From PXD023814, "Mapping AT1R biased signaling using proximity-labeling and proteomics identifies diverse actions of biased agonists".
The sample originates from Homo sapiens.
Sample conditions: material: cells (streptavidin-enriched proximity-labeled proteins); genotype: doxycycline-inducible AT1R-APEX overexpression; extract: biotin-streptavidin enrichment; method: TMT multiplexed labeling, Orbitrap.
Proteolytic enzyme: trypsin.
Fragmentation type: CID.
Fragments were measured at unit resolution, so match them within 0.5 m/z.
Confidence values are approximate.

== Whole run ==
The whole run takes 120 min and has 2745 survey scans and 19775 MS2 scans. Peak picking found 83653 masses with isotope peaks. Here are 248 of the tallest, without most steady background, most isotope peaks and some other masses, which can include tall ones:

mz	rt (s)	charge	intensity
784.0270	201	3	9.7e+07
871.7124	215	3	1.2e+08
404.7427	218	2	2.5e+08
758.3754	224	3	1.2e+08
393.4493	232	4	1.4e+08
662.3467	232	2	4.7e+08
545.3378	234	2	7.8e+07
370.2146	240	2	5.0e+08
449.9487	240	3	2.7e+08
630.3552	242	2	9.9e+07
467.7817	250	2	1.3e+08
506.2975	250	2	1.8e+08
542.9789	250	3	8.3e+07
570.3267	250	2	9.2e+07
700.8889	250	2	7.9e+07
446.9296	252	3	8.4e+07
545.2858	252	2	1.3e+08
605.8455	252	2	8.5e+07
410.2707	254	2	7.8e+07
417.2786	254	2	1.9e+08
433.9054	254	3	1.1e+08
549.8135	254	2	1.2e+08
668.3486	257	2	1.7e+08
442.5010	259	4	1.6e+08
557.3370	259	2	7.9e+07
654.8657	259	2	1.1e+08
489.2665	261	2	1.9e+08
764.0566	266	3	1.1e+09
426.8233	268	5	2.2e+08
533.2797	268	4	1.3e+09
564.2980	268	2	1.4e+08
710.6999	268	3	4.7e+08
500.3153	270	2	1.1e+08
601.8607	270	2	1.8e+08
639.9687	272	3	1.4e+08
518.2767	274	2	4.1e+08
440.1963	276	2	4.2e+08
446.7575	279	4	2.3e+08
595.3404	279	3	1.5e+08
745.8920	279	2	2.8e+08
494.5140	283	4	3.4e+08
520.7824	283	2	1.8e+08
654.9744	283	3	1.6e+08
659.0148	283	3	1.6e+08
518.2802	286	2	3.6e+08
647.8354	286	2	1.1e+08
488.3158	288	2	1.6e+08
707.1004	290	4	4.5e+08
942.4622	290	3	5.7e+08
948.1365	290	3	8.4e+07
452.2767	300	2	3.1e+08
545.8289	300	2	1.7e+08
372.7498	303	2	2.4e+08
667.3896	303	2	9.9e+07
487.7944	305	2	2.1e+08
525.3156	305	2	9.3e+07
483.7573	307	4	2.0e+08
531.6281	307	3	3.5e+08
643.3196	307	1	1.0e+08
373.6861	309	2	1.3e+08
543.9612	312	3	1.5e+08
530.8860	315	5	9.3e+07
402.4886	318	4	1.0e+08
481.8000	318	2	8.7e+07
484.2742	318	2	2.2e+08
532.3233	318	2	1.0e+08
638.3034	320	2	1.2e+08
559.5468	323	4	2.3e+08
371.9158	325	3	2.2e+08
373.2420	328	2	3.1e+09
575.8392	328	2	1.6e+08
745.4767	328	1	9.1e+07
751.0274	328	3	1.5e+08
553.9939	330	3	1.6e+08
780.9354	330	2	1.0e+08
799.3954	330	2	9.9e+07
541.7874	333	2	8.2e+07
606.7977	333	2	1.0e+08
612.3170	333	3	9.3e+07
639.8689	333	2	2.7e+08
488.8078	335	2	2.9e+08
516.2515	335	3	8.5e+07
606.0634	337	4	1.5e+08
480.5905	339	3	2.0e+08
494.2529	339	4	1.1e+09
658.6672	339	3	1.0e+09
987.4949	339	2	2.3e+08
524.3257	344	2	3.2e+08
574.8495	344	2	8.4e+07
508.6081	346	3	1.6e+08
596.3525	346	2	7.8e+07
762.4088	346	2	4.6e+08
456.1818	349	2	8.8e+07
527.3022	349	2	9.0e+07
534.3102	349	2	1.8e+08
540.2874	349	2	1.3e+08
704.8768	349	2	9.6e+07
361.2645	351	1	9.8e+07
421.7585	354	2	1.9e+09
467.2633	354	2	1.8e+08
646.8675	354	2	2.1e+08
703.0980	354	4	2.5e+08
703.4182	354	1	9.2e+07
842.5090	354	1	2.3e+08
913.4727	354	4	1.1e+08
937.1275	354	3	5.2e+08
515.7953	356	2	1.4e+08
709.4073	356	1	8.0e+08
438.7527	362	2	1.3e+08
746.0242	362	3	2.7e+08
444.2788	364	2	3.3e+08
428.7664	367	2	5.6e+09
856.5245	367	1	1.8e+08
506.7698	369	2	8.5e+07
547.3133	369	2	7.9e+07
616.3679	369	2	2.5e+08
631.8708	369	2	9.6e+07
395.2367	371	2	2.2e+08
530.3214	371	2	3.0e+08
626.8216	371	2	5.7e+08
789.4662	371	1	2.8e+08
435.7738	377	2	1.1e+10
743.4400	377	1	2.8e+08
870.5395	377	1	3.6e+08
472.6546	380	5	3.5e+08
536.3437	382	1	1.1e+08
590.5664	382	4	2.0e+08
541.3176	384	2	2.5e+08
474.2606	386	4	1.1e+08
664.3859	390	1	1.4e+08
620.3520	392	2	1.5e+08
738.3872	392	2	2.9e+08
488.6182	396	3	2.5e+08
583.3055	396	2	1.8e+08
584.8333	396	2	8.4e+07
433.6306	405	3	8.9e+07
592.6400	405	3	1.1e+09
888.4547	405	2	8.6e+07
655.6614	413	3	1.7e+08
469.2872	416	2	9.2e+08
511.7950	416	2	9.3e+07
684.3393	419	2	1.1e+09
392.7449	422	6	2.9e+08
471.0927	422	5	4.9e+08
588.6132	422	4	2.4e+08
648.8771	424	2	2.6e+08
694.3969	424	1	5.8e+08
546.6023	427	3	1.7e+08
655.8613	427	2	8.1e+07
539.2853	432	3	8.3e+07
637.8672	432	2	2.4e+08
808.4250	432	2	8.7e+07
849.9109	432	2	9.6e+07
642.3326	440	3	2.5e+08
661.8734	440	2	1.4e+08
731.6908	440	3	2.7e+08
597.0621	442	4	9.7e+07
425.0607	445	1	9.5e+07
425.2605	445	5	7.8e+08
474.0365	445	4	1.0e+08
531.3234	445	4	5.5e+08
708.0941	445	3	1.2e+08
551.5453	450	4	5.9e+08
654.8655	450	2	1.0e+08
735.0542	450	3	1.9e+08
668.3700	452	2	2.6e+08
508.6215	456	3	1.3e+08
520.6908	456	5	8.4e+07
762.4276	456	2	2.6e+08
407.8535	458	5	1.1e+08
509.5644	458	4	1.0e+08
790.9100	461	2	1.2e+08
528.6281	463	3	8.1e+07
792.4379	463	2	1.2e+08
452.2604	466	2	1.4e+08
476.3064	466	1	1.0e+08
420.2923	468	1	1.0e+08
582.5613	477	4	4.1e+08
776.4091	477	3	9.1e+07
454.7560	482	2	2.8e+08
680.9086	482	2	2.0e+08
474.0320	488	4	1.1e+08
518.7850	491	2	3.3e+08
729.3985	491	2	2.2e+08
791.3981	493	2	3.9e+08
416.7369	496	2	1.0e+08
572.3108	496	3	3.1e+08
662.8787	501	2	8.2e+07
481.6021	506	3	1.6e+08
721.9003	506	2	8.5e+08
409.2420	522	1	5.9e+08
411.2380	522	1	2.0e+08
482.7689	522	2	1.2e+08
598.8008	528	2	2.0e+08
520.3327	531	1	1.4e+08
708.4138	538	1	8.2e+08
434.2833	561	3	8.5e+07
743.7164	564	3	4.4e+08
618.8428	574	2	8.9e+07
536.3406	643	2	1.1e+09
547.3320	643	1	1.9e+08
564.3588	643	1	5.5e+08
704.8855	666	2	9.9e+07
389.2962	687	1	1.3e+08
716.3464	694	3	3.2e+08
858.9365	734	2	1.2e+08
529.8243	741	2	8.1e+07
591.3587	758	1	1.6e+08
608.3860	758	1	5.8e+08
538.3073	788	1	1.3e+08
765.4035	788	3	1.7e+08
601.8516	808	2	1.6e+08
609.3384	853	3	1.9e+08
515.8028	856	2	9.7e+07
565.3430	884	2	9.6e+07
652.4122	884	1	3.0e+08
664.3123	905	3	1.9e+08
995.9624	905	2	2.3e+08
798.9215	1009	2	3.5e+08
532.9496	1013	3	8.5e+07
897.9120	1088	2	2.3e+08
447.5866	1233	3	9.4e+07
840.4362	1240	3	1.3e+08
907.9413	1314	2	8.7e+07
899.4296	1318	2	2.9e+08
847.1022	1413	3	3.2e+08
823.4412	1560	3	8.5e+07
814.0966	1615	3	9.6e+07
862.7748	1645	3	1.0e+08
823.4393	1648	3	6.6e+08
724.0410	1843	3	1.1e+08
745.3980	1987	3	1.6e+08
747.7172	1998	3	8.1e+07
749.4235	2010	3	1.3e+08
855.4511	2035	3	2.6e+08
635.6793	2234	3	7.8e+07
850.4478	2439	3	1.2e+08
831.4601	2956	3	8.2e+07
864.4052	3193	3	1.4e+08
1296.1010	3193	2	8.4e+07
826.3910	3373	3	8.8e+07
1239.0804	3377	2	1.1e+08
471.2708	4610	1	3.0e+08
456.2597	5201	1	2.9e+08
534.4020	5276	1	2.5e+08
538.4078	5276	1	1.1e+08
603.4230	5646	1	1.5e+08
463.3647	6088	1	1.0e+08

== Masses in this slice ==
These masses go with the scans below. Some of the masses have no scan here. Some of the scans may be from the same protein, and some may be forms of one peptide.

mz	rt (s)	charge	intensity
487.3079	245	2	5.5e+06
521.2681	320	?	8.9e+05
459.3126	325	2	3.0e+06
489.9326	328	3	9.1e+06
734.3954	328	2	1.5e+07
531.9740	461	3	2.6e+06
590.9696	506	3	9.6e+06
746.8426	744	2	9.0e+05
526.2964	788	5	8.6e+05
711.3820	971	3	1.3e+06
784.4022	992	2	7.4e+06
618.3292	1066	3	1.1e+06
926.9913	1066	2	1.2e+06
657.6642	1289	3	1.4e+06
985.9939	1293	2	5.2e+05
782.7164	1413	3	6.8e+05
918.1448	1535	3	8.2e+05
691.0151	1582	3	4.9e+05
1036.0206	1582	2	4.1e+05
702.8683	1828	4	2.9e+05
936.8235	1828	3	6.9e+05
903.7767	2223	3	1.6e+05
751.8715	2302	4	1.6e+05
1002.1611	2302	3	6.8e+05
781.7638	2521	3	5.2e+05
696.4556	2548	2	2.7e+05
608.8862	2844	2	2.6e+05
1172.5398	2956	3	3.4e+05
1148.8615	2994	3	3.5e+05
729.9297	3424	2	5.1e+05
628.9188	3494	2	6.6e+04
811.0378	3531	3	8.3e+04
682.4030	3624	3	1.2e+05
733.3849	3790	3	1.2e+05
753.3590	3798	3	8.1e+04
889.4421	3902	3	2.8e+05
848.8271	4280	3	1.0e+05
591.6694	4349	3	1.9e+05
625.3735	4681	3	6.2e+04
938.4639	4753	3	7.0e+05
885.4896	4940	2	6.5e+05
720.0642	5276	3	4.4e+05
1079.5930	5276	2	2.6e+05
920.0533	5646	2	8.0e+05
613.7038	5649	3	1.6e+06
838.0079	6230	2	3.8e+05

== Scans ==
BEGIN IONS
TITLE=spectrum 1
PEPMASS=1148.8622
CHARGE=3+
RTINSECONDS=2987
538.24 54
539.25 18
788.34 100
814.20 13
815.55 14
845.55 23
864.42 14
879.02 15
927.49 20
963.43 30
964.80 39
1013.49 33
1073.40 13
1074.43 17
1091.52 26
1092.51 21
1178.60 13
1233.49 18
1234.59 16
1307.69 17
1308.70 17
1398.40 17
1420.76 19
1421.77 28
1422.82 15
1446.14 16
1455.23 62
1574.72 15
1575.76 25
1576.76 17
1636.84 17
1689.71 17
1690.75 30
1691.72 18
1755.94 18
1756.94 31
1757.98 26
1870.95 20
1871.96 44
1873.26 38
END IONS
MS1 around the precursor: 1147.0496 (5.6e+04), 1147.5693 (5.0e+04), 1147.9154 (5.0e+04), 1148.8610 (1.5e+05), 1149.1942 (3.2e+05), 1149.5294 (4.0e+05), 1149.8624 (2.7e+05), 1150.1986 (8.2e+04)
Ions assigned:
538.24,y4
963.43,b7
1091.52,b8
1575.76,b13-NH3
845.55,y14++
1092.51,b8 13C
1870.95,b15
1420.76,b11
539.25,y4 13C
1233.49,y10
1755.94,b14
1689.71,y14
1308.70,b10 13C
1576.76,b13-NH3 13C
1307.69,b10
1234.59,y10 13C
1574.72,y13
864.42,b6
1073.40,y9
814.20,y6
1178.60,b9
Best hit: [TMT6plex]-LLGSYTVQSELGDYDPDEC[Carbamidomethyl]GSDYISEFR
Chance of being right: 0.90

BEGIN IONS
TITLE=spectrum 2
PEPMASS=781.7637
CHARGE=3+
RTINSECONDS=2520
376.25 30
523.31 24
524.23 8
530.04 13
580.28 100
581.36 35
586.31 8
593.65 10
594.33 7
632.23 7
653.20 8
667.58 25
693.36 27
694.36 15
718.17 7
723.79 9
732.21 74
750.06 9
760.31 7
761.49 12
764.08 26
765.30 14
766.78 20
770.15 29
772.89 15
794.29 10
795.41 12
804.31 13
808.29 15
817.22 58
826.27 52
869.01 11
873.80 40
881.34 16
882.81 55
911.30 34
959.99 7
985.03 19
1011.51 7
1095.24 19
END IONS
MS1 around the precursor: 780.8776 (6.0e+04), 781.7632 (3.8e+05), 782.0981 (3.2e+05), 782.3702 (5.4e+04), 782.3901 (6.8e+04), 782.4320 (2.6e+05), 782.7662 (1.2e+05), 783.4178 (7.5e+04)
Ions assigned:
580.28,y3
732.21,b10++
882.81,b13++
826.27,b12++
581.36,y3 13C
911.30,b14++
376.25,y1
693.36,y4
667.58,b9++ or y15+++
523.31,y2
766.78,b11-NH3++ or b11-H2O++
881.34,y6
694.36,y4 13C
530.04,b7++
794.29,y5
593.65,b8++
524.23,y2 13C
Best hit: [TMT6plex]-IRPGEFEQFESTIGFK[TMT6plex]
Chance of being right: 0.99

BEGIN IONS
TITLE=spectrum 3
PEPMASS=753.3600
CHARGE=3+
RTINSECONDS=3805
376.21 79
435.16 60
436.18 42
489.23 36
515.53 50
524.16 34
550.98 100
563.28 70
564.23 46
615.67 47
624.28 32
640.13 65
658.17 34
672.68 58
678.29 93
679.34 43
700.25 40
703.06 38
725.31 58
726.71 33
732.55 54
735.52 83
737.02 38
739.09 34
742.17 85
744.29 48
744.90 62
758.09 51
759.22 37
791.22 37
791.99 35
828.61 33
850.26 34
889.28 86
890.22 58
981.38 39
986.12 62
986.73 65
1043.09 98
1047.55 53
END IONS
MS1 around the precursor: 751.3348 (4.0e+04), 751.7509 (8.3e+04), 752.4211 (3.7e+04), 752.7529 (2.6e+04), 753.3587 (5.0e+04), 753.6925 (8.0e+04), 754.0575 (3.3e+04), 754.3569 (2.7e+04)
Ions assigned:
678.29,y5
889.28,b6
563.28,y4
986.73,y17++
435.16,y3
890.22,b6 13C
1047.55,b8
679.34,y5 13C
791.22,b13++
624.28,b10++
Best hit: [TMT6plex]-GQN[Deamidated]DLMGTAEDFADQFLR
Chance of being right: 0.55
Lower-ranked matches: [TMT6plex]-GQ[Deamidated]NDLMGTAEDFADQFLR [0.20]; something unlisted [0.25]
Same sequence; the site is what is uncertain.

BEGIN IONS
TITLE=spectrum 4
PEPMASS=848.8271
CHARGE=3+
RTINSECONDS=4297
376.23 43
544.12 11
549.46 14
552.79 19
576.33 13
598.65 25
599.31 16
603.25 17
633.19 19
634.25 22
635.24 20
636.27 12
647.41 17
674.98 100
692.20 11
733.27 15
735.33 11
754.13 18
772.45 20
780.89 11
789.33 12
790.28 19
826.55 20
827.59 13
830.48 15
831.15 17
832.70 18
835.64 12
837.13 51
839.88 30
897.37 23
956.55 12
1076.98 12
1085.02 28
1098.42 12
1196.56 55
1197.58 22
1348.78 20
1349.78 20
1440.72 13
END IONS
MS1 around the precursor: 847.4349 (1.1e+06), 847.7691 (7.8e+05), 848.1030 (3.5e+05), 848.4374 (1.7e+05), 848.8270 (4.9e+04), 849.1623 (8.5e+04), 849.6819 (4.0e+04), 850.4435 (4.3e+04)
Ions assigned:
674.98,y9++
1196.56,b9
376.23,y1
1085.02,b17++
598.65,b9++
1197.58,b9 13C
1349.78,y9 13C
1348.78,y9
790.28,b5
552.79,y7++
647.41,b10++
603.25,y3
549.46,b8++
1440.72,b11
780.89,y11++
Best hit: [TMT6plex]-ISWSSPPLVPFPLQYQVK[TMT6plex]
Chance of being right: 0.90

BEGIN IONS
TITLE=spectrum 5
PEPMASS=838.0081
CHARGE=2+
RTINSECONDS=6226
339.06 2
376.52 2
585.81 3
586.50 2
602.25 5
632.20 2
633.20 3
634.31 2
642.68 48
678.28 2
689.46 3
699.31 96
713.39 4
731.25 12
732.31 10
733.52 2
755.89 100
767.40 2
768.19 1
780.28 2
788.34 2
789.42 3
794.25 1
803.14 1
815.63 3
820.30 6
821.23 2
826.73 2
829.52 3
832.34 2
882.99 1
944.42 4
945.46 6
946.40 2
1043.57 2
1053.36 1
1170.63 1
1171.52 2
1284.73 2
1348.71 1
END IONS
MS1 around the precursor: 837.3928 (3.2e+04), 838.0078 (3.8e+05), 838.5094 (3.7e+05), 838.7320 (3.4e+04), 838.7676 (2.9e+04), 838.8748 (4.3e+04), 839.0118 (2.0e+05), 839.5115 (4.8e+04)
Ions assigned:
731.25,b5
944.42,y8
713.39,b5-H2O
633.20,y5
632.20,b4
832.34,b6
634.31,y5 13C
Best hit: [TMT6plex]-GMTLVTPLQLLLF
Chance of being right: 0.90

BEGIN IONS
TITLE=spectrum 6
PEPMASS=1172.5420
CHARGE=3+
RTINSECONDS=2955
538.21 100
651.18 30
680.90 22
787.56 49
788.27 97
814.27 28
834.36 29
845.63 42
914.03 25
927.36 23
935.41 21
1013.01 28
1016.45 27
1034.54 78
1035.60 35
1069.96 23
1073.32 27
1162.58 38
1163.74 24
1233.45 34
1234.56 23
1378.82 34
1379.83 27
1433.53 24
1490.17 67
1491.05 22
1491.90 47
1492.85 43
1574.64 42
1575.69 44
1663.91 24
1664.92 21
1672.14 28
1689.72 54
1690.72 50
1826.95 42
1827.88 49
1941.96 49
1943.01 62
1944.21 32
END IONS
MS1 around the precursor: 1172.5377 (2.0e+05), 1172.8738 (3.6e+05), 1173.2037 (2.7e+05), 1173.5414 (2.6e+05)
Compared with scan 1, this peptide measures about 71.04 Da heavier. Shared peaks include that scan's y4, y6, y9, y10, y13, y14 and y14++. Shifted by that mass: scan 1's b6 to 935.41 (b7 here), b7 to 1034.54 (b8 here), b8 to 1162.58 (b9 here), b10 to 1378.82 (b11 here), b11 to 1491.90 (b12 here).
Ions assigned:
538.21,y4
1034.54,b8
1490.17,b25++
1943.01,b16 13C
1689.72,y14
1690.72,y14 13C
1941.96,b16
1827.88,b15 13C
1491.90,b12
1575.69,y13 13C
1492.85,b12 13C
1574.64,y13
845.63,y14++
1826.95,b15
1162.58,b9
1035.60,b8 13C
1233.45,y10
1378.82,b11
651.18,y5
834.36,b6
814.27,y6
1013.01,y17++
1073.32,y9
1379.83,b11 13C
1016.45,y8
914.03,b15++
1663.91,b14
1163.74,b9 13C
1433.53,b24++
927.36,y15++
1234.56,y10 13C
1664.92,b14 13C
935.41,b7
Best hit: [TMT6plex]-ALLGSYTVQSELGDYDPDEC[Carbamidomethyl]GSDYISEFR
Chance of being right: 0.99

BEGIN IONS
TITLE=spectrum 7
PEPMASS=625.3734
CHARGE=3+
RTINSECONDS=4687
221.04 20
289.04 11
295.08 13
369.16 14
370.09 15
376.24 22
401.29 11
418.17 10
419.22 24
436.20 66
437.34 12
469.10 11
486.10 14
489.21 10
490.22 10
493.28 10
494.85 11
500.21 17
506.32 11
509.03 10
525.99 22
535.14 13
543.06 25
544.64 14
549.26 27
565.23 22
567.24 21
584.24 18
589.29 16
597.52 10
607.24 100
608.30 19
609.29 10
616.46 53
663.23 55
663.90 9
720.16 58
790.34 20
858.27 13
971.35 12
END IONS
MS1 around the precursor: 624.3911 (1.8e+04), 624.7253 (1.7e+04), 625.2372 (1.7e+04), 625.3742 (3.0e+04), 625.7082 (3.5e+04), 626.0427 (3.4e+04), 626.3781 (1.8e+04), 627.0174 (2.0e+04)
Ions assigned:
607.24,b10++
436.20,y3
720.16,b12++
663.23,b11++
549.26,y4
543.06,b9++
419.22,y3-NH3
790.34,y6
486.10,b8++
858.27,b7
437.34,y3 13C
971.35,b8
289.04,y2
509.03,y8++
418.17,y3-H2O
Best hit: [TMT6plex]-VLGNTSGLLQLLFNR
Chance of being right: 0.90

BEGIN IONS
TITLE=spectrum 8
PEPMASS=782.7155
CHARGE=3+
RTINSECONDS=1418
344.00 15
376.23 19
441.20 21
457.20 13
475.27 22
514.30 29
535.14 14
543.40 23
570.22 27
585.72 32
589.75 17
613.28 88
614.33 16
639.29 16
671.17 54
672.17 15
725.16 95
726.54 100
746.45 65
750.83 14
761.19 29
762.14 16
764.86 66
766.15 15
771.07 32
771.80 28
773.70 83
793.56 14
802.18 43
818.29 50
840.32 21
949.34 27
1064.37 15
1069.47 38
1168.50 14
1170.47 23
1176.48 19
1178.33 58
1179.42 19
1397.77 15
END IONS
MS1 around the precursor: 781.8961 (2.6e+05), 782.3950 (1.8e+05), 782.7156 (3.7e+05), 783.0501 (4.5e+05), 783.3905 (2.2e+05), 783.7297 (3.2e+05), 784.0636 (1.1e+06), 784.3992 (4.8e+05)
Ions assigned:
726.54,b5
613.28,b4
1178.33,y9
671.17,y5
802.18,y6
1069.47,b8
514.30,b3
949.34,y7
570.22,y4
475.27,y7++
441.20,y3
840.32,b6
1179.42,y9 13C
589.75,y9++
639.29,y10++
614.33,b4 13C
672.17,y5 13C
1064.37,y8
1397.77,b11
344.00,b1
1168.50,b9
Best hit: [TMT6plex]-NGLVINNDVNDFMTEHER
Chance of being right: 0.99

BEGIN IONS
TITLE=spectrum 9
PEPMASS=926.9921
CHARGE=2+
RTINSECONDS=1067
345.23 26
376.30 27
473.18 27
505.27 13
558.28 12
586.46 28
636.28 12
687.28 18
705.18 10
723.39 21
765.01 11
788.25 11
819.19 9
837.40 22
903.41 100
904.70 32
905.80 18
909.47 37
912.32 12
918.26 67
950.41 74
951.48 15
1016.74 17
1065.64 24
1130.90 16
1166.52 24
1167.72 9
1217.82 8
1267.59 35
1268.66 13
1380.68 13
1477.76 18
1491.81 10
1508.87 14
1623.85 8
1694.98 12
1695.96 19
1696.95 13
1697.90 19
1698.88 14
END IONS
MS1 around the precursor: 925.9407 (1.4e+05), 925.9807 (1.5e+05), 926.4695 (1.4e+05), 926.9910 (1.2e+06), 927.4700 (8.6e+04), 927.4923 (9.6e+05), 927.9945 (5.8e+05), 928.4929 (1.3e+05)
Ions assigned:
903.41,b6
950.41,y6
918.26,prec-H2O++
1267.59,y9
586.46,b3
473.18,b2
376.30,y1
345.23,b1
1065.64,y7
1166.52,y8
837.40,y5
723.39,y4
687.28,b4
1477.76,b11
1016.74,b7
951.48,y6 13C
1508.87,y11
1268.66,y9 13C
505.27,y2
1380.68,y10
636.28,y3
558.28,a3
788.25,b5
1491.81,y11-NH3
1167.72,y8 13C
1217.82,b9
Best hit: [TMT6plex]-DQLTTDLNSMEK[TMT6plex]
Chance of being right: 0.99

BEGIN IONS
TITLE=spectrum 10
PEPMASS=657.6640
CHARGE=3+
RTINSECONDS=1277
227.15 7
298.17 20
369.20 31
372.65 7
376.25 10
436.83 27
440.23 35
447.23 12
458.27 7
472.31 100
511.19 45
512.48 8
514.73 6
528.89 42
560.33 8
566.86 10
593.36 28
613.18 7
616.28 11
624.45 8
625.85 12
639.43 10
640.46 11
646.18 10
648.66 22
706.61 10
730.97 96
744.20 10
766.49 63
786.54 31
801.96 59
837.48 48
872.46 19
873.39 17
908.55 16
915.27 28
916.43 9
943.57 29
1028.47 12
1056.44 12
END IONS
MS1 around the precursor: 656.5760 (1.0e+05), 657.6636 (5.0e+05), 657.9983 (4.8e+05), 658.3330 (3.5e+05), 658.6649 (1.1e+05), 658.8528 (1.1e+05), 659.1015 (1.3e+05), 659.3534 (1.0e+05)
Ions assigned:
472.31,b6++
730.97,b10++
766.49,b11++
801.96,b12++
837.48,b13++
511.19,y6
528.89,b7++
440.23,y5
369.20,y4
786.54,y8
943.57,b6
593.36,b8++
915.27,y9
436.83,b5++
298.17,y3
872.46,b5
908.55,b15++
1056.44,b7
1028.47,y10
616.28,b3
640.46,y7-H2O
744.20,b4
916.43,y9 13C
227.15,y2
458.27,y9++
372.65,b4++
514.73,y10++
Best hit: [TMT6plex]-EEQQQALEQFAAAAAH
Chance of being right: 0.99

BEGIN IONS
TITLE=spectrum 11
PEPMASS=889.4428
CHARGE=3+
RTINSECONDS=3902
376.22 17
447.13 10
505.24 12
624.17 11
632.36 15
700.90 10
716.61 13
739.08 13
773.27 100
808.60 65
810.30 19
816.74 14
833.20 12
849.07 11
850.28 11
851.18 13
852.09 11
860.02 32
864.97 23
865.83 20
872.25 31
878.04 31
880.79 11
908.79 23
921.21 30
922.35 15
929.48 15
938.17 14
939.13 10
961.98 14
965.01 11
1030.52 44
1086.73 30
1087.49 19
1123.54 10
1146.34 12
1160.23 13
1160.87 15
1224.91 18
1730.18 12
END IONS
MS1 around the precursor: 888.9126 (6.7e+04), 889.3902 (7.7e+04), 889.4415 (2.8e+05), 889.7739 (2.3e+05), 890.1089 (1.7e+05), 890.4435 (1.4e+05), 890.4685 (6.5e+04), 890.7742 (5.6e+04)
Ions assigned:
773.27,b12++
808.60,b13++
921.21,b6 or y8-NH3
1086.73,b18++
864.97,b14++
1224.91,b20++
938.17,y8
851.18,y7
716.61,b11++
1160.23,b19++
833.20,y7-H2O or b5-NH3
939.13,y8 13C
Best hit: [TMT6plex]-LDNYDAPDIANIAISNELFEEA
Chance of being right: 0.60
Lower-ranked matches: something unlisted [0.40]

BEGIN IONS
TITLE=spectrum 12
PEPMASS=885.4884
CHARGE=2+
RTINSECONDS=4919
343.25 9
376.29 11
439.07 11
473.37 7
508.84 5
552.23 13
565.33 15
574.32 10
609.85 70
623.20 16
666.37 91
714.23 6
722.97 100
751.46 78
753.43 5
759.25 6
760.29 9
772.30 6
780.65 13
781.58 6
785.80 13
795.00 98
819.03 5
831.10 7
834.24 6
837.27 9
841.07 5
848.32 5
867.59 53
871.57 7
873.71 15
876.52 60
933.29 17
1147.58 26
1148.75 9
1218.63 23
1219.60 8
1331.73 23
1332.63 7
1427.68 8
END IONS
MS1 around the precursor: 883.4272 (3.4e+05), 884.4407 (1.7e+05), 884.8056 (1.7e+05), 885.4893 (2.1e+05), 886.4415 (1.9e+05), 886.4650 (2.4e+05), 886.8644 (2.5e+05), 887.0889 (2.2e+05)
Ions assigned:
876.52,prec-H2O++
1147.58,b8
1218.63,b9
1331.73,b10
933.29,b6
623.20,y6
552.23,y5
439.07,y4
837.27,y8
343.25,b1
1148.75,b8 13C
1427.68,y13
1219.60,b9 13C
1332.63,b10 13C
834.24,b5
Best hit: [TMT6plex]-LPC[Carbamidomethyl]SFVTLALLGSY
Chance of being right: 0.90

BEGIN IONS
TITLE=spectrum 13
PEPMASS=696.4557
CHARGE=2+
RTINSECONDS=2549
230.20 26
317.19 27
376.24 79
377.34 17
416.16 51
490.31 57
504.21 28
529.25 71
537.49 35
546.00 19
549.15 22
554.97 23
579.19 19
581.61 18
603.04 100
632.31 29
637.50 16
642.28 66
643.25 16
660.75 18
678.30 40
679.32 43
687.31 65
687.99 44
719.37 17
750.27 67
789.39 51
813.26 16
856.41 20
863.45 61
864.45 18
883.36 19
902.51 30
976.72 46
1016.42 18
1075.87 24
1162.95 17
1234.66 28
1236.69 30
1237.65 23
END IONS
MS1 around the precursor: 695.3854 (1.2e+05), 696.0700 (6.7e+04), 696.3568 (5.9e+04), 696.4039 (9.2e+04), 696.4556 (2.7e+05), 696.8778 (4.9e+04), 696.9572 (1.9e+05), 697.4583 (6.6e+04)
Ions assigned:
603.04,y3
376.24,y1
529.25,b3
750.27,y4
642.28,b4
687.31,prec-H2O++
863.45,y5
490.31,y2
789.39,b5
416.16,b2
976.72,y6
902.51,b6
317.19,b1
1016.42,b7
864.45,y5 13C
377.34,y1 13C
643.25,b4 13C
Best hit: [TMT6plex]-SVILFLNK[TMT6plex]
Chance of being right: 0.99

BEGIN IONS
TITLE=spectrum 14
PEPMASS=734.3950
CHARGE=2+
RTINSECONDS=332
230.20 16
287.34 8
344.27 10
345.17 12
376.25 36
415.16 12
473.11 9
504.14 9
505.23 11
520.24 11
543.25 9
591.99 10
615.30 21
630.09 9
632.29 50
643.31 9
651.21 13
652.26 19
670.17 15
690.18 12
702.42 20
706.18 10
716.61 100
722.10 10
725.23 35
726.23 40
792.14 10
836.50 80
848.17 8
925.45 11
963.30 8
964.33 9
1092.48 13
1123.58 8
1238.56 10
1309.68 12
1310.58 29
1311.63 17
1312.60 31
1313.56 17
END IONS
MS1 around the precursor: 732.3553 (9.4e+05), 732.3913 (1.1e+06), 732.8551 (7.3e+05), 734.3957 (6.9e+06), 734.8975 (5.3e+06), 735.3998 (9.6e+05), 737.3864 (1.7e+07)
Ions assigned:
726.23,prec-NH3++
376.25,y1
725.23,prec-H2O++
652.26,y3
1092.48,b9
415.16,b3
505.23,y2
925.45,y6
344.27,b2
543.25,b4
287.34,b1
963.30,b8
Best hit: [TMT6plex]-GGAQSGEFEK[TMT6plex]
Chance of being right: 0.98

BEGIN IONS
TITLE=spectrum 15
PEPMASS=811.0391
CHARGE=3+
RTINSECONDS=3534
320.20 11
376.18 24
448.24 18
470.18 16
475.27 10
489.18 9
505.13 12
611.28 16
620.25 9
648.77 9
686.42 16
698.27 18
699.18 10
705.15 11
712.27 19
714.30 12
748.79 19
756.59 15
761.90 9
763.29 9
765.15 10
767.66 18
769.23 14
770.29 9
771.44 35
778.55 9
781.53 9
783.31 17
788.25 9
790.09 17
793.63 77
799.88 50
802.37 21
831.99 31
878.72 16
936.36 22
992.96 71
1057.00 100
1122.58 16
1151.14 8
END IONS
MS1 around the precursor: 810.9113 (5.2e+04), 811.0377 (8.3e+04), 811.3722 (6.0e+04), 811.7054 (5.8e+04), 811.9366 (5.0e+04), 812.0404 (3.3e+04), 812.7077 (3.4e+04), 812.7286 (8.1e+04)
Ions assigned:
831.99,b13++
936.36,b15++
448.24,y4
698.27,y6
769.23,y7
320.20,y3
699.18,y6 13C
620.25,b10++
770.29,y7 13C
Best hit: [TMT6plex]-ETASGDVDSFYNFADIQMGI with a sodium ion in place of a proton (+21.982 Da); the site is not settled
Chance of being right: 0.40
Lower-ranked matches: something unlisted [0.60]

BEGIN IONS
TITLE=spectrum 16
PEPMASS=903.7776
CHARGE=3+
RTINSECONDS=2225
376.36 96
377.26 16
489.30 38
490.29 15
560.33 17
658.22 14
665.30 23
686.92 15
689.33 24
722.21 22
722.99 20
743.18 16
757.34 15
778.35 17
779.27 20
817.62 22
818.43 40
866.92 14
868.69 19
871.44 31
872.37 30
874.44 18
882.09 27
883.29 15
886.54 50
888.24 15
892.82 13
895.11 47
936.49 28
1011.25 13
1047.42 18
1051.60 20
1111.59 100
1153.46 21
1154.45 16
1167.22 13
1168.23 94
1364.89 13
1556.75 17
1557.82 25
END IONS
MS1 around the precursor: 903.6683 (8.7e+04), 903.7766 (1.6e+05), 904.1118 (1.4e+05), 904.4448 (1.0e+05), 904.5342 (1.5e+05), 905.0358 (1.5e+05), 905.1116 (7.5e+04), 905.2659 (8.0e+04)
Ions assigned:
376.36,y1
886.54,y13-H2O++
895.11,y13++
818.43,y5
489.30,y2
689.33,y4
722.21,b11++
1153.46,y8
779.27,b12++
560.33,y3
1556.75,b12
377.26,y1 13C
1154.45,y8 13C
686.92,b10++
490.29,y2 13C
1011.25,b16++
Best hit: [TMT6plex]-AYGNLGDC[Carbamidomethyl]YEALGDYEEAIK[TMT6plex]
Chance of being right: 0.90

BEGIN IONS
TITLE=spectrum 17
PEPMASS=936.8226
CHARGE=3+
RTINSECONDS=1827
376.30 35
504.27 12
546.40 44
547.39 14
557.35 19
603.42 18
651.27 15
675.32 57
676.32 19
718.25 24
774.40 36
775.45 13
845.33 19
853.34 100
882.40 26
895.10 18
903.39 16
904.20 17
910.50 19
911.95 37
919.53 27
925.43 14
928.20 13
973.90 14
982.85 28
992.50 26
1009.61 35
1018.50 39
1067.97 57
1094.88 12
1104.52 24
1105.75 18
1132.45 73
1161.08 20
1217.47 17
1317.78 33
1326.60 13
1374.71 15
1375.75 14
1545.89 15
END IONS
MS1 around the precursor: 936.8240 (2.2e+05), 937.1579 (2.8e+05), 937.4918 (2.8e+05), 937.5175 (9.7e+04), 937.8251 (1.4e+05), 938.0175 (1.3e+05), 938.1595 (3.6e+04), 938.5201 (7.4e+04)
Ions assigned:
853.34,b12++
1132.45,b18++
675.32,y4
1067.97,b17++
546.40,y3
774.40,y5
376.30,y1
982.85,b15++
1104.52,y9
845.33,y6
676.32,y4 13C
1217.47,b20++
903.39,b13++
651.27,b4-H2O or b9++
547.39,y3 13C
973.90,b15-NH3++ or b15-H2O++
775.45,y5 13C
Best hit: [TMT6plex]-ERPGLIEFEEC[Carbamidomethyl]DTASAVEGIK[TMT6plex]
Chance of being right: 0.90

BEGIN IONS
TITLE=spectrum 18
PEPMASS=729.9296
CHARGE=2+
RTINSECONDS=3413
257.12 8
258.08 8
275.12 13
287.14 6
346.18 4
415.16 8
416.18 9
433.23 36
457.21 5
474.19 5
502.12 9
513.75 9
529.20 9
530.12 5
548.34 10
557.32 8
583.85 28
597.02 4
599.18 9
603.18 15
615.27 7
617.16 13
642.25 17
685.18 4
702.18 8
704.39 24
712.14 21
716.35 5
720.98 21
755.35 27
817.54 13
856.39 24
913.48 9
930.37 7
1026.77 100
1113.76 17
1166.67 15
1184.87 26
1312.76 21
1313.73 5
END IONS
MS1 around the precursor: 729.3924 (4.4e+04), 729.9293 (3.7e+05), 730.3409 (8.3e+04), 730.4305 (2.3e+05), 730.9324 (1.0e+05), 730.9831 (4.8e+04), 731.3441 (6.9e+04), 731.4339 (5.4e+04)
Ions assigned:
1026.77,b7
433.23,y4
755.35,b4
1184.87,b9
704.39,y7
856.39,b5
720.98,prec-H2O++
1312.76,b10
1113.76,b8
642.25,b3
1166.67,b9-H2O
603.18,y6
817.54,y8
275.12,y2
913.48,b6
529.20,b2 or y5-NH3
416.18,b1
257.12,y2-H2O
415.16,y4-H2O
930.37,y9
1313.73,b10 13C
346.18,y3
Best hit: [TMT6plex]-WLLLTGISAQQ
Chance of being right: 0.99

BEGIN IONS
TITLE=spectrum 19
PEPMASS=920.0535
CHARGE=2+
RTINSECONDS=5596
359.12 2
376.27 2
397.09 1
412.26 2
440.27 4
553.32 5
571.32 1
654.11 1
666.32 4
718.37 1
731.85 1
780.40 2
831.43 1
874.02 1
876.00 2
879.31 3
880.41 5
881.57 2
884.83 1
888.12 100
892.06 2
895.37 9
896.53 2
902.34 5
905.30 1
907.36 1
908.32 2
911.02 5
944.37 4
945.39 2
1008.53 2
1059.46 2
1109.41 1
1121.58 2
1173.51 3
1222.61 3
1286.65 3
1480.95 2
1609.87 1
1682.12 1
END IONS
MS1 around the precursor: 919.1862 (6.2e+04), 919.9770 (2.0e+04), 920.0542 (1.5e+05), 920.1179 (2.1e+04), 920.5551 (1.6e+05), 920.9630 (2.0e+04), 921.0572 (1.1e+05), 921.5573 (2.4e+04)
Ions assigned:
895.37,b6
553.32,b3
911.02,prec-H2O++
944.37,y8
440.27,b2
666.32,b4
1173.51,y10
1286.65,y11
896.53,b6 13C
1480.95,b11
780.40,b5
1121.58,b8
1008.53,b7
945.39,y8 13C
359.12,y3
571.32,y5
718.37,y6
Best hit: [TMT6plex]-PLLLNDLLM[Oxidation]VLSPR
Chance of being right: 0.99

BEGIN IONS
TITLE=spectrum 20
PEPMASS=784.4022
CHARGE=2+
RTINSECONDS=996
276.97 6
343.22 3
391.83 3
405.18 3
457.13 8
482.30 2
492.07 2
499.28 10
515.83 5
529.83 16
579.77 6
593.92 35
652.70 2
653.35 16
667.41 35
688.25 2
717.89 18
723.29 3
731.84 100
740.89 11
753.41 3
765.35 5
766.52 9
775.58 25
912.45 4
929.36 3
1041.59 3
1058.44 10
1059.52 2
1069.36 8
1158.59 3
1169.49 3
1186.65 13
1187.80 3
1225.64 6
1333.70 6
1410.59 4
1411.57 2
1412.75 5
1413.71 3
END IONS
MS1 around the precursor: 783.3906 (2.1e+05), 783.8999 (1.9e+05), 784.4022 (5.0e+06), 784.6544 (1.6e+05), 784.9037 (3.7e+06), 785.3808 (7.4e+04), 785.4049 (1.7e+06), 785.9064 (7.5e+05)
Against scan 2, the neutral mass is about 775.48 Da lighter. Shared peaks include scan 2's b7++, b8++ and b10++.
Ions assigned:
731.84,b10++
593.92,b8++
667.41,b9++
775.58,prec-H2O++
653.35,b4
529.83,b7++
1186.65,b8
499.28,b2
1058.44,b7
1069.36,y9
1333.70,b9
1225.64,y10
765.35,b5-NH3
912.45,b6-NH3
343.22,b1
929.36,b6
1041.59,b7-NH3
391.83,b5++
1169.49,b8-NH3
1187.80,b8 13C
1158.59,a8
482.30,b2-NH3
492.07,y4-H2O
1059.52,b7 13C
Best hit: [TMT6plex]-IRPGEFEQFES
Chance of being right: 0.99

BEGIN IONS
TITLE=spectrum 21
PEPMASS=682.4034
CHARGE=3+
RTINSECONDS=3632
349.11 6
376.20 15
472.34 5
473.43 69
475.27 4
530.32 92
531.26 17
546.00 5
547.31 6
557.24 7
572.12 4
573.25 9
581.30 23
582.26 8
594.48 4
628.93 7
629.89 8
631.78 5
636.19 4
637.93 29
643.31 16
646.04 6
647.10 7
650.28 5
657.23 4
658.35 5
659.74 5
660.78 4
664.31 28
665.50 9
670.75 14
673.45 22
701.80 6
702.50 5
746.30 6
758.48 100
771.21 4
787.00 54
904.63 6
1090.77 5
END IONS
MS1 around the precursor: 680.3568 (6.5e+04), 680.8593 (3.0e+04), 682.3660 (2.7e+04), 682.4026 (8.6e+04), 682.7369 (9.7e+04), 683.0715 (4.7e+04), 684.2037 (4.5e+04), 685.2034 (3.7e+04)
Ions assigned:
758.48,b12++
530.32,y3
473.43,y2
787.00,b13++
637.93,b10++
581.30,b9++
643.31,y4
376.20,y1
628.93,b10-H2O++
701.80,b11++
904.63,b7
746.30,b5
546.00,b8++
650.28,y10++
Best hit: [TMT6plex]-GFNVVSAWALQLGPK[TMT6plex]
Chance of being right: 0.99

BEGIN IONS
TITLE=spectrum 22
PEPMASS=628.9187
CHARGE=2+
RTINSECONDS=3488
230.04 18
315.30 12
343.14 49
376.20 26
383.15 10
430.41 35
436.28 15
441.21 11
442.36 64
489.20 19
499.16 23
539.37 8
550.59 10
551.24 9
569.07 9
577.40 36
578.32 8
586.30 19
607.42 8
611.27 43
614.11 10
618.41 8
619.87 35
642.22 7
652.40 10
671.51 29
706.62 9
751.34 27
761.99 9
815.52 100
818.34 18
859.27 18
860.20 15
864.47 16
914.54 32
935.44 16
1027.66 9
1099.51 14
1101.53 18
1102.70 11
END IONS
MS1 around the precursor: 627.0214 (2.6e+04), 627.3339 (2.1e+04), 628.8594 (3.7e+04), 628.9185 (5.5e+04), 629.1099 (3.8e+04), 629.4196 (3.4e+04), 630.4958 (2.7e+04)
Ions assigned:
815.52,y7
442.36,b2
343.14,b1
619.87,prec-H2O++
914.54,y8
751.34,b5
489.20,y4-NH3
935.44,b7
864.47,b6
315.30,a1
652.40,b4
539.37,b3
Best hit: [TMT6plex]-LVPLVIAFR
Chance of being right: 0.99

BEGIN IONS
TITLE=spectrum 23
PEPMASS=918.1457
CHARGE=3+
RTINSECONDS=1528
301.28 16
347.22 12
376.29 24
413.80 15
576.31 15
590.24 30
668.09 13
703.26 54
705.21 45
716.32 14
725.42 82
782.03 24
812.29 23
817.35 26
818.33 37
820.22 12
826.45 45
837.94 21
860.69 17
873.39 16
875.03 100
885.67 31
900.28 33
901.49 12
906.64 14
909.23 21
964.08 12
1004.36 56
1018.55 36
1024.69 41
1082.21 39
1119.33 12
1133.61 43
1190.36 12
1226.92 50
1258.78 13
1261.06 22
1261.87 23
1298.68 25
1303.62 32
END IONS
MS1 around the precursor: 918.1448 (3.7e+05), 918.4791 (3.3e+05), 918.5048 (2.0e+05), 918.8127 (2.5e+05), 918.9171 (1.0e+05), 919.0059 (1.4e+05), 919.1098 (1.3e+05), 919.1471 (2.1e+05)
Ions assigned:
875.03,b14++
725.42,b11++
1004.36,y9
1226.92,y22++
826.45,b4
705.21,y6
1024.69,b17++
1082.21,b18++
818.33,y22+++
1303.62,y12
590.24,y5
817.35,b13++
782.03,b12++
1261.06,b21++
301.28,b1
413.80,b4++
716.32,b11-H2O++
668.09,b10++
1119.33,y10
964.08,y19++
820.22,y7
347.22,y3
1190.36,y11
Best hit: [TMT6plex]-APAK[TMT6plex]PPGSGLDLADALDDQDDGR
Chance of being right: 0.99

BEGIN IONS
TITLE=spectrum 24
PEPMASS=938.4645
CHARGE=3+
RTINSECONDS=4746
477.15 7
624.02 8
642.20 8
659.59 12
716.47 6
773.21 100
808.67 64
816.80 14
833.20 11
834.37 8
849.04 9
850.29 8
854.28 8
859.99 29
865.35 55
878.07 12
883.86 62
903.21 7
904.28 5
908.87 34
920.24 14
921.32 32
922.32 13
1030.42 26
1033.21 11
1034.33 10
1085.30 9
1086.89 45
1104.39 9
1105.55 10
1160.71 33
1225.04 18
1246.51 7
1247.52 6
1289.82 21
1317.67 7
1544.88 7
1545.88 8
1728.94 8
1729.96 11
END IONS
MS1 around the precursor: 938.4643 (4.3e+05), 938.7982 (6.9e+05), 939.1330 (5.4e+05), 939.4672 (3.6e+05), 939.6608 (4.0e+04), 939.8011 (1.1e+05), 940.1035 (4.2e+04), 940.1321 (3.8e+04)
Ions assigned:
773.21,b12++
808.67,b13++
865.35,b14++
1086.89,b18++
908.87,b15++
921.32,b6
1030.42,b17++
1225.04,b20++
922.32,b6 13C
659.59,b10++
1105.55,a8
1085.30,y9
1545.88,b12 13C
1728.94,b14
850.29,b5
642.20,y5
1544.88,b12
477.15,y4-H2O
1246.51,b9
1317.67,b10
1247.52,b9 13C
716.47,b11++
Best hit: [TMT6plex]-LDNYDAPDIANIAISNELFEEAF
Chance of being right: 0.90

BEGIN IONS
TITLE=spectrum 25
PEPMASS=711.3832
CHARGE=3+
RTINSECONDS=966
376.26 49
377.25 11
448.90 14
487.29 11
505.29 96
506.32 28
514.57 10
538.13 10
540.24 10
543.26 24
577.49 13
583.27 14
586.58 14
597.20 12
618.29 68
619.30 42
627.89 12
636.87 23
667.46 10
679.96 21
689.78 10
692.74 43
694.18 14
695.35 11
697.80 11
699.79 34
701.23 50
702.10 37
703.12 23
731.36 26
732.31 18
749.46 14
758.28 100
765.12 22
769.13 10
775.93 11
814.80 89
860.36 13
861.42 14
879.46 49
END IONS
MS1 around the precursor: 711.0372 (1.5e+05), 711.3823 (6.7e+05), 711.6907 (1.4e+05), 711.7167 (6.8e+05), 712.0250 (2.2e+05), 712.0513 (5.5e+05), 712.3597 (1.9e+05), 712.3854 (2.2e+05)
Ions assigned:
758.28,b12++
505.29,y2
814.80,b13++
618.29,y3
701.23,b11++
376.26,y1
506.32,y2 13C
731.36,y4
543.26,b3
636.87,b10++
448.90,b6++
860.36,y5
627.89,b10-H2O++
377.25,y1 13C
Best hit: [TMT6plex]-LEAHSEMGSTEILEK[TMT6plex]
Chance of being right: 0.99

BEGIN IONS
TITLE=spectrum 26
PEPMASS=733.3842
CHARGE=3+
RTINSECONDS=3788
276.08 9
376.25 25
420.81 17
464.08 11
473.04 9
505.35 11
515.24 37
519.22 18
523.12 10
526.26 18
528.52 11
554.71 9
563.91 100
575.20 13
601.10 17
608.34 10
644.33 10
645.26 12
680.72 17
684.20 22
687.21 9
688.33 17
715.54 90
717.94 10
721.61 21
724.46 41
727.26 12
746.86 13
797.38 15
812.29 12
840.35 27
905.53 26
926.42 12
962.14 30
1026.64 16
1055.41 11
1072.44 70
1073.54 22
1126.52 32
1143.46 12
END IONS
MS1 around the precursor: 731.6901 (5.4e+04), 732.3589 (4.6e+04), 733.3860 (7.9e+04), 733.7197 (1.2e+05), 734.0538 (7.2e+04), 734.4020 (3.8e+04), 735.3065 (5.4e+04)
Ions assigned:
563.91,b9++
1072.44,y10
515.24,b3
1126.52,b9
962.14,b17++
840.35,b6
905.53,b16++
1073.54,y10 13C
688.33,y6
420.81,b6++
1026.64,b18++
746.86,b13-H2O++
575.20,y5
1143.46,y11
812.29,b14++
727.26,b5
1055.41,b8
276.08,y2
554.71,b9-H2O++
Best hit: [TMT6plex]-GDIPDLSQAPSSLLDALEQ
Chance of being right: 0.90

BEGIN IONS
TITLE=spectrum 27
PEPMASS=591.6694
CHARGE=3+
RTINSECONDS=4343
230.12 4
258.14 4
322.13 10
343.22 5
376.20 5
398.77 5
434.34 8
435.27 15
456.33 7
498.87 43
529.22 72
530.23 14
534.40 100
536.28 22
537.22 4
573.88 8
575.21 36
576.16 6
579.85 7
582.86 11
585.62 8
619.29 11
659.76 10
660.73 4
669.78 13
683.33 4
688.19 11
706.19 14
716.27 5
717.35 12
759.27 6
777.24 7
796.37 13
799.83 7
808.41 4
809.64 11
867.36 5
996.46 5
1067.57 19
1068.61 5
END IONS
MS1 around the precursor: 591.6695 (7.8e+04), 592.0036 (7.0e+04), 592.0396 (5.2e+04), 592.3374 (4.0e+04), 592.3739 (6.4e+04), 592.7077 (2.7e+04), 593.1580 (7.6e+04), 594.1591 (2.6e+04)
Ions assigned:
534.40,b8++
498.87,b7++
575.21,y5-H2O
536.28,y4
1067.57,b8
435.27,y3
706.19,y6
669.78,b11++
796.37,b5
717.35,b12-H2O++
619.29,b10++
322.13,y2
434.34,b6++
799.83,b13++
777.24,y7
996.46,b7
867.36,b6
1068.61,b8 13C
683.33,b4
537.22,y4 13C
Best hit: [TMT6plex]-PWIGLAEALGTLM[Oxidation]R
Chance of being right: 0.99

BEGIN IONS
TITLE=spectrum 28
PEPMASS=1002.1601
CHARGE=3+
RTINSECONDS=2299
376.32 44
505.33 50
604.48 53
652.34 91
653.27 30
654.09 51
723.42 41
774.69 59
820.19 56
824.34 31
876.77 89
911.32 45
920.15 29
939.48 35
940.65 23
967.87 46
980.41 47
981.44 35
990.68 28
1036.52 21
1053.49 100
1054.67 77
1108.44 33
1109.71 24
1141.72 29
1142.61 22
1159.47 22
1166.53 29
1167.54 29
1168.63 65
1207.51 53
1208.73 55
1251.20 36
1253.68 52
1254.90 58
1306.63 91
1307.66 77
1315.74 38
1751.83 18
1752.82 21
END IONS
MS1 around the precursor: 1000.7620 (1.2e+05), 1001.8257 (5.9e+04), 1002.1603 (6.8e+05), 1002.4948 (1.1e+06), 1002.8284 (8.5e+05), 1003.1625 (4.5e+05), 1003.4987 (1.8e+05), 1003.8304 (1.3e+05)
Ions assigned:
1053.49,y7
1306.63,b10
652.34,y3
876.77,b14++
1307.66,b10 13C
1054.67,y7 13C
820.19,b13++
1207.51,b9
1253.68,y9
505.33,y2
980.41,b7
376.32,y1
723.42,y4
939.48,y6
981.44,b7 13C
1108.44,b8
824.34,y5
653.27,y3 13C
1166.53,y8
1141.72,b19++
920.15,b15++
940.65,y6 13C
1752.82,b14 13C
1036.52,y7-NH3
1751.83,b14
Best hit: [TMT6plex]-GDYNDSVQVVDC[Carbamidomethyl]GLSLNDTAFEK[TMT6plex]
Chance of being right: 0.99

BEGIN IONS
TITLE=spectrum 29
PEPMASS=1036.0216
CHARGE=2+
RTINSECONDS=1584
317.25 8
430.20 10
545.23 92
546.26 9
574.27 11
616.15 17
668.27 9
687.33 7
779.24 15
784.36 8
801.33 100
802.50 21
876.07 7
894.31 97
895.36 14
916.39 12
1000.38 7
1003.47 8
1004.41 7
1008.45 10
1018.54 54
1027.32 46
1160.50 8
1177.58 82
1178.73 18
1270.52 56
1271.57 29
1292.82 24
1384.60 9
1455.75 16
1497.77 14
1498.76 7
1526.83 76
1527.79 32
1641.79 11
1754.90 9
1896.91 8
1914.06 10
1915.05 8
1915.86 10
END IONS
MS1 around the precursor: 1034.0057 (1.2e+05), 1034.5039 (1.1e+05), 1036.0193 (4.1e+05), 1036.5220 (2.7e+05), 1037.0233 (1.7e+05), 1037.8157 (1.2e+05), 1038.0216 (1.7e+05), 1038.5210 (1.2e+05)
Ions assigned:
801.33,y7
894.31,b6
545.23,b3
1177.58,y10
1526.83,y13
1270.52,b9
1027.32,prec-H2O++
1527.79,y13 13C
1271.57,b9 13C
1292.82,y11
802.50,y7 13C
1178.73,y10 13C
616.15,b4
1455.75,y12
779.24,b5
895.36,b6 13C
1497.77,b11
916.39,y8
1641.79,y14
574.27,y5
430.20,b2
1008.45,b7
1754.90,y15
1384.60,b10
546.26,b3 13C
317.25,b1
784.36,y7-NH3
1896.91,b15
1160.50,y10-NH3
687.33,y6
1498.76,b11 13C
Best hit: [TMT6plex]-SIDAYDNFDNISLAQR
Chance of being right: 0.99

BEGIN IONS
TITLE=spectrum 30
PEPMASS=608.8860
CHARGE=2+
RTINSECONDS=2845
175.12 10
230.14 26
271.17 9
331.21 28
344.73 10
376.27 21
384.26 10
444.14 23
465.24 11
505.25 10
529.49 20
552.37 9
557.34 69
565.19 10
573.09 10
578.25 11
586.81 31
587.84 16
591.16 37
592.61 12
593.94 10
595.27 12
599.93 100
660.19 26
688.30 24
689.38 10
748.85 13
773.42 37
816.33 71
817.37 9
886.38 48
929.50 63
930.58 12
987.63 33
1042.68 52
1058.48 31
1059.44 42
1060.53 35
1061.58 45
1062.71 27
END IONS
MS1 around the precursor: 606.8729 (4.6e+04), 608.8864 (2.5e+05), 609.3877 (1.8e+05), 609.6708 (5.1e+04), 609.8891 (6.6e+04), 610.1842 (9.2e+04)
Ions assigned:
599.93,prec-H2O++
816.33,b5
557.34,b3
929.50,b6
1042.68,b7
886.38,y7
773.42,y6
331.21,b1
660.19,y5
688.30,b4
444.14,b2
529.49,a3 or y4
930.58,b6 13C
384.26,y3-NH3
175.12,y1
689.38,b4 13C
817.37,b5 13C
271.17,y2-NH3
Best hit: [TMT6plex]-TLIMQLLR
Chance of being right: 0.99

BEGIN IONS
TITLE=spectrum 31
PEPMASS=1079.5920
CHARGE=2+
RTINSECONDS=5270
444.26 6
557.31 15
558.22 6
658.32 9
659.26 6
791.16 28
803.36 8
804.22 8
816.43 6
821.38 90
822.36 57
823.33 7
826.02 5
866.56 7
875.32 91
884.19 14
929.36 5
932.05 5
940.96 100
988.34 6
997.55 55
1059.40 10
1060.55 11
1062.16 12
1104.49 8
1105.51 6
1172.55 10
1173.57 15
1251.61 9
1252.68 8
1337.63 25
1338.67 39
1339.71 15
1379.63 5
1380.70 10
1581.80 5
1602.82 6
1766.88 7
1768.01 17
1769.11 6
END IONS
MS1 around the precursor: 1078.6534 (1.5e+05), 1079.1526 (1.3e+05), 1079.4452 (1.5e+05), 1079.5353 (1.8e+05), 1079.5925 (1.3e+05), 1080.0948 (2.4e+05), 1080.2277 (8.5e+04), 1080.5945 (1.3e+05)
Ions assigned:
821.38,b5
822.36,b5 13C
1337.63,y11
557.31,b3
658.32,b4
1251.61,b8
1104.49,b7
1252.68,b8 13C
803.36,b5-H2O
1766.88,b13
558.22,b3 13C
1105.51,b7 13C
444.26,b2
1379.63,b9
Best hit: [TMT6plex]-TIITYPWFQNSSVILF
Chance of being right: 0.99

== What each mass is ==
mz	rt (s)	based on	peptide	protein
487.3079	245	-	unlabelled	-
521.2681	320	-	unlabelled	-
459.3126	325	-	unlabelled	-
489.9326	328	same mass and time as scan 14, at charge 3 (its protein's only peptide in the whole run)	[TMT6plex]-GGAQSGEFEK[TMT6plex]	APC (rests on one peptide)
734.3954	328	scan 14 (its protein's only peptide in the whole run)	[TMT6plex]-GGAQSGEFEK[TMT6plex]	APC (rests on one peptide)
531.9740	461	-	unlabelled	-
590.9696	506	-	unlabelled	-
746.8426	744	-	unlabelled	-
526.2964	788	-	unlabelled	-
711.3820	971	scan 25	[TMT6plex]-LEAHSEMGSTEILEK[TMT6plex]	PSD3
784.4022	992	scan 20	[TMT6plex]-IRPGEFEQFES	EPB41L3
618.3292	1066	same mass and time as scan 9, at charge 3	[TMT6plex]-DQLTTDLNSMEK[TMT6plex]	TACC3
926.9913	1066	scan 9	[TMT6plex]-DQLTTDLNSMEK[TMT6plex]	TACC3
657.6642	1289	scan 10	[TMT6plex]-EEQQQALEQFAAAAAH	EPB41L3
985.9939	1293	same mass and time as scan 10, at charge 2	[TMT6plex]-EEQQQALEQFAAAAAH	EPB41L3
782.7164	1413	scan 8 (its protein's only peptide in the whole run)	[TMT6plex]-NGLVINNDVNDFMTEHER	ATP7A (rests on one peptide)
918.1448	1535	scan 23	[TMT6plex]-APAK[TMT6plex]PPGSGLDLADALDDQDDGR	CD99L2
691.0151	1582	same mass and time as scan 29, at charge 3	[TMT6plex]-SIDAYDNFDNISLAQR	CLTC
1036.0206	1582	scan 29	[TMT6plex]-SIDAYDNFDNISLAQR	CLTC
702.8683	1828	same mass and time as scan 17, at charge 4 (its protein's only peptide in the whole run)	[TMT6plex]-ERPGLIEFEEC[Carbamidomethyl]DTASAVEGIK[TMT6plex]	FCHO2 (rests on one peptide)
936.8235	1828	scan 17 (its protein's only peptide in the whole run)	[TMT6plex]-ERPGLIEFEEC[Carbamidomethyl]DTASAVEGIK[TMT6plex]	FCHO2 (rests on one peptide)
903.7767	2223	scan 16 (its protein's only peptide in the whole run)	[TMT6plex]-AYGNLGDC[Carbamidomethyl]YEALGDYEEAIK[TMT6plex]	TTC28 (rests on one peptide)
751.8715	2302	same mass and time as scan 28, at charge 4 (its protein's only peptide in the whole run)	[TMT6plex]-GDYNDSVQVVDC[Carbamidomethyl]GLSLNDTAFEK[TMT6plex]	ADGRL2 (rests on one peptide)
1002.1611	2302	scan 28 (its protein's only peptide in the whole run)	[TMT6plex]-GDYNDSVQVVDC[Carbamidomethyl]GLSLNDTAFEK[TMT6plex]	ADGRL2 (rests on one peptide)
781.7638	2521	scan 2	[TMT6plex]-IRPGEFEQFESTIGFK[TMT6plex]	EPB41L3
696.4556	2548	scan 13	[TMT6plex]-SVILFLNK[TMT6plex]	GNAQ (or a close relative)
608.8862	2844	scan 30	[TMT6plex]-TLIMQLLR	YWHAE (or a close relative)
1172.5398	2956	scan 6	[TMT6plex]-ALLGSYTVQSELGDYDPDEC[Carbamidomethyl]GSDYISEFR	EPB41L3
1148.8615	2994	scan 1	[TMT6plex]-LLGSYTVQSELGDYDPDEC[Carbamidomethyl]GSDYISEFR	EPB41L3
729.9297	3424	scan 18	[TMT6plex]-WLLLTGISAQQ	CLTC
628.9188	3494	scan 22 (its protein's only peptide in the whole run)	[TMT6plex]-LVPLVIAFR	TUT7 (rests on one peptide)
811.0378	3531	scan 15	[TMT6plex]-ETASGDVDSFYNFADIQMGI and a sodium ion in place of a proton (+21.982 Da), position not fixed by the fragments (only a guess)	RP2, if the peptide is right
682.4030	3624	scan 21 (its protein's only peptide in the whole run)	[TMT6plex]-GFNVVSAWALQLGPK[TMT6plex]	STEAP2 (rests on one peptide)
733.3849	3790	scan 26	[TMT6plex]-GDIPDLSQAPSSLLDALEQ	PICALM
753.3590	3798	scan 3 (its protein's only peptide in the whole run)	[TMT6plex]-GQN[Deamidated]DLMGTAEDFADQFLR (uncertain)	SURF4, if the peptide is right (rests on one peptide)
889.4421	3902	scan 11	[TMT6plex]-LDNYDAPDIANIAISNELFEEA (uncertain)	CLTC, if the peptide is right
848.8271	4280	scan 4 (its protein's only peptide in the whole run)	[TMT6plex]-ISWSSPPLVPFPLQYQVK[TMT6plex]	LEPR (rests on one peptide)
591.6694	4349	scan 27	[TMT6plex]-PWIGLAEALGTLM[Oxidation]R	PHGDH
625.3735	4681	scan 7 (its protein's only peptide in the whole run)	[TMT6plex]-VLGNTSGLLQLLFNR	LTN1 (rests on one peptide)
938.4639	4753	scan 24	[TMT6plex]-LDNYDAPDIANIAISNELFEEAF	CLTC
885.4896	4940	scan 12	[TMT6plex]-LPC[Carbamidomethyl]SFVTLALLGSY	EPB41L3
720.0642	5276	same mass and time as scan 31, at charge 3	[TMT6plex]-TIITYPWFQNSSVILF	GNAQ (or a close relative)
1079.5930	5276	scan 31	[TMT6plex]-TIITYPWFQNSSVILF	GNAQ (or a close relative)
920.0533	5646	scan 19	[TMT6plex]-PLLLNDLLM[Oxidation]VLSPR	CLTC
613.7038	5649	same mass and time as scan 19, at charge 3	[TMT6plex]-PLLLNDLLM[Oxidation]VLSPR	CLTC
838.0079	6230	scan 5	[TMT6plex]-GMTLVTPLQLLLF	DHX9

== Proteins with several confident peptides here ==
- Scans 1, 2, 6, 10, 12 and 20: 6 peptides of Band 4.1-like protein 3 (EPB41L3, Q9Y2J2). These scans cover residues 39-54, 218-254 and 351-366 of its 1087 residues.
- Scans 13 and 31: 2 peptides of Guanine nucleotide-binding protein G(q) subunit alpha (GNAQ, P50148). These scans cover residues 257-275 of its 359 residues. Each could also come from a close relative.
- Scans 18, 19, 24 and 29: 4 peptides of Clathrin heavy chain 1 (CLTC, Q00610). These scans cover residues 164-174, 1047-1069, 1416-1429 and 1483-1498 of its 1675 residues. Scan 11 may belong here too.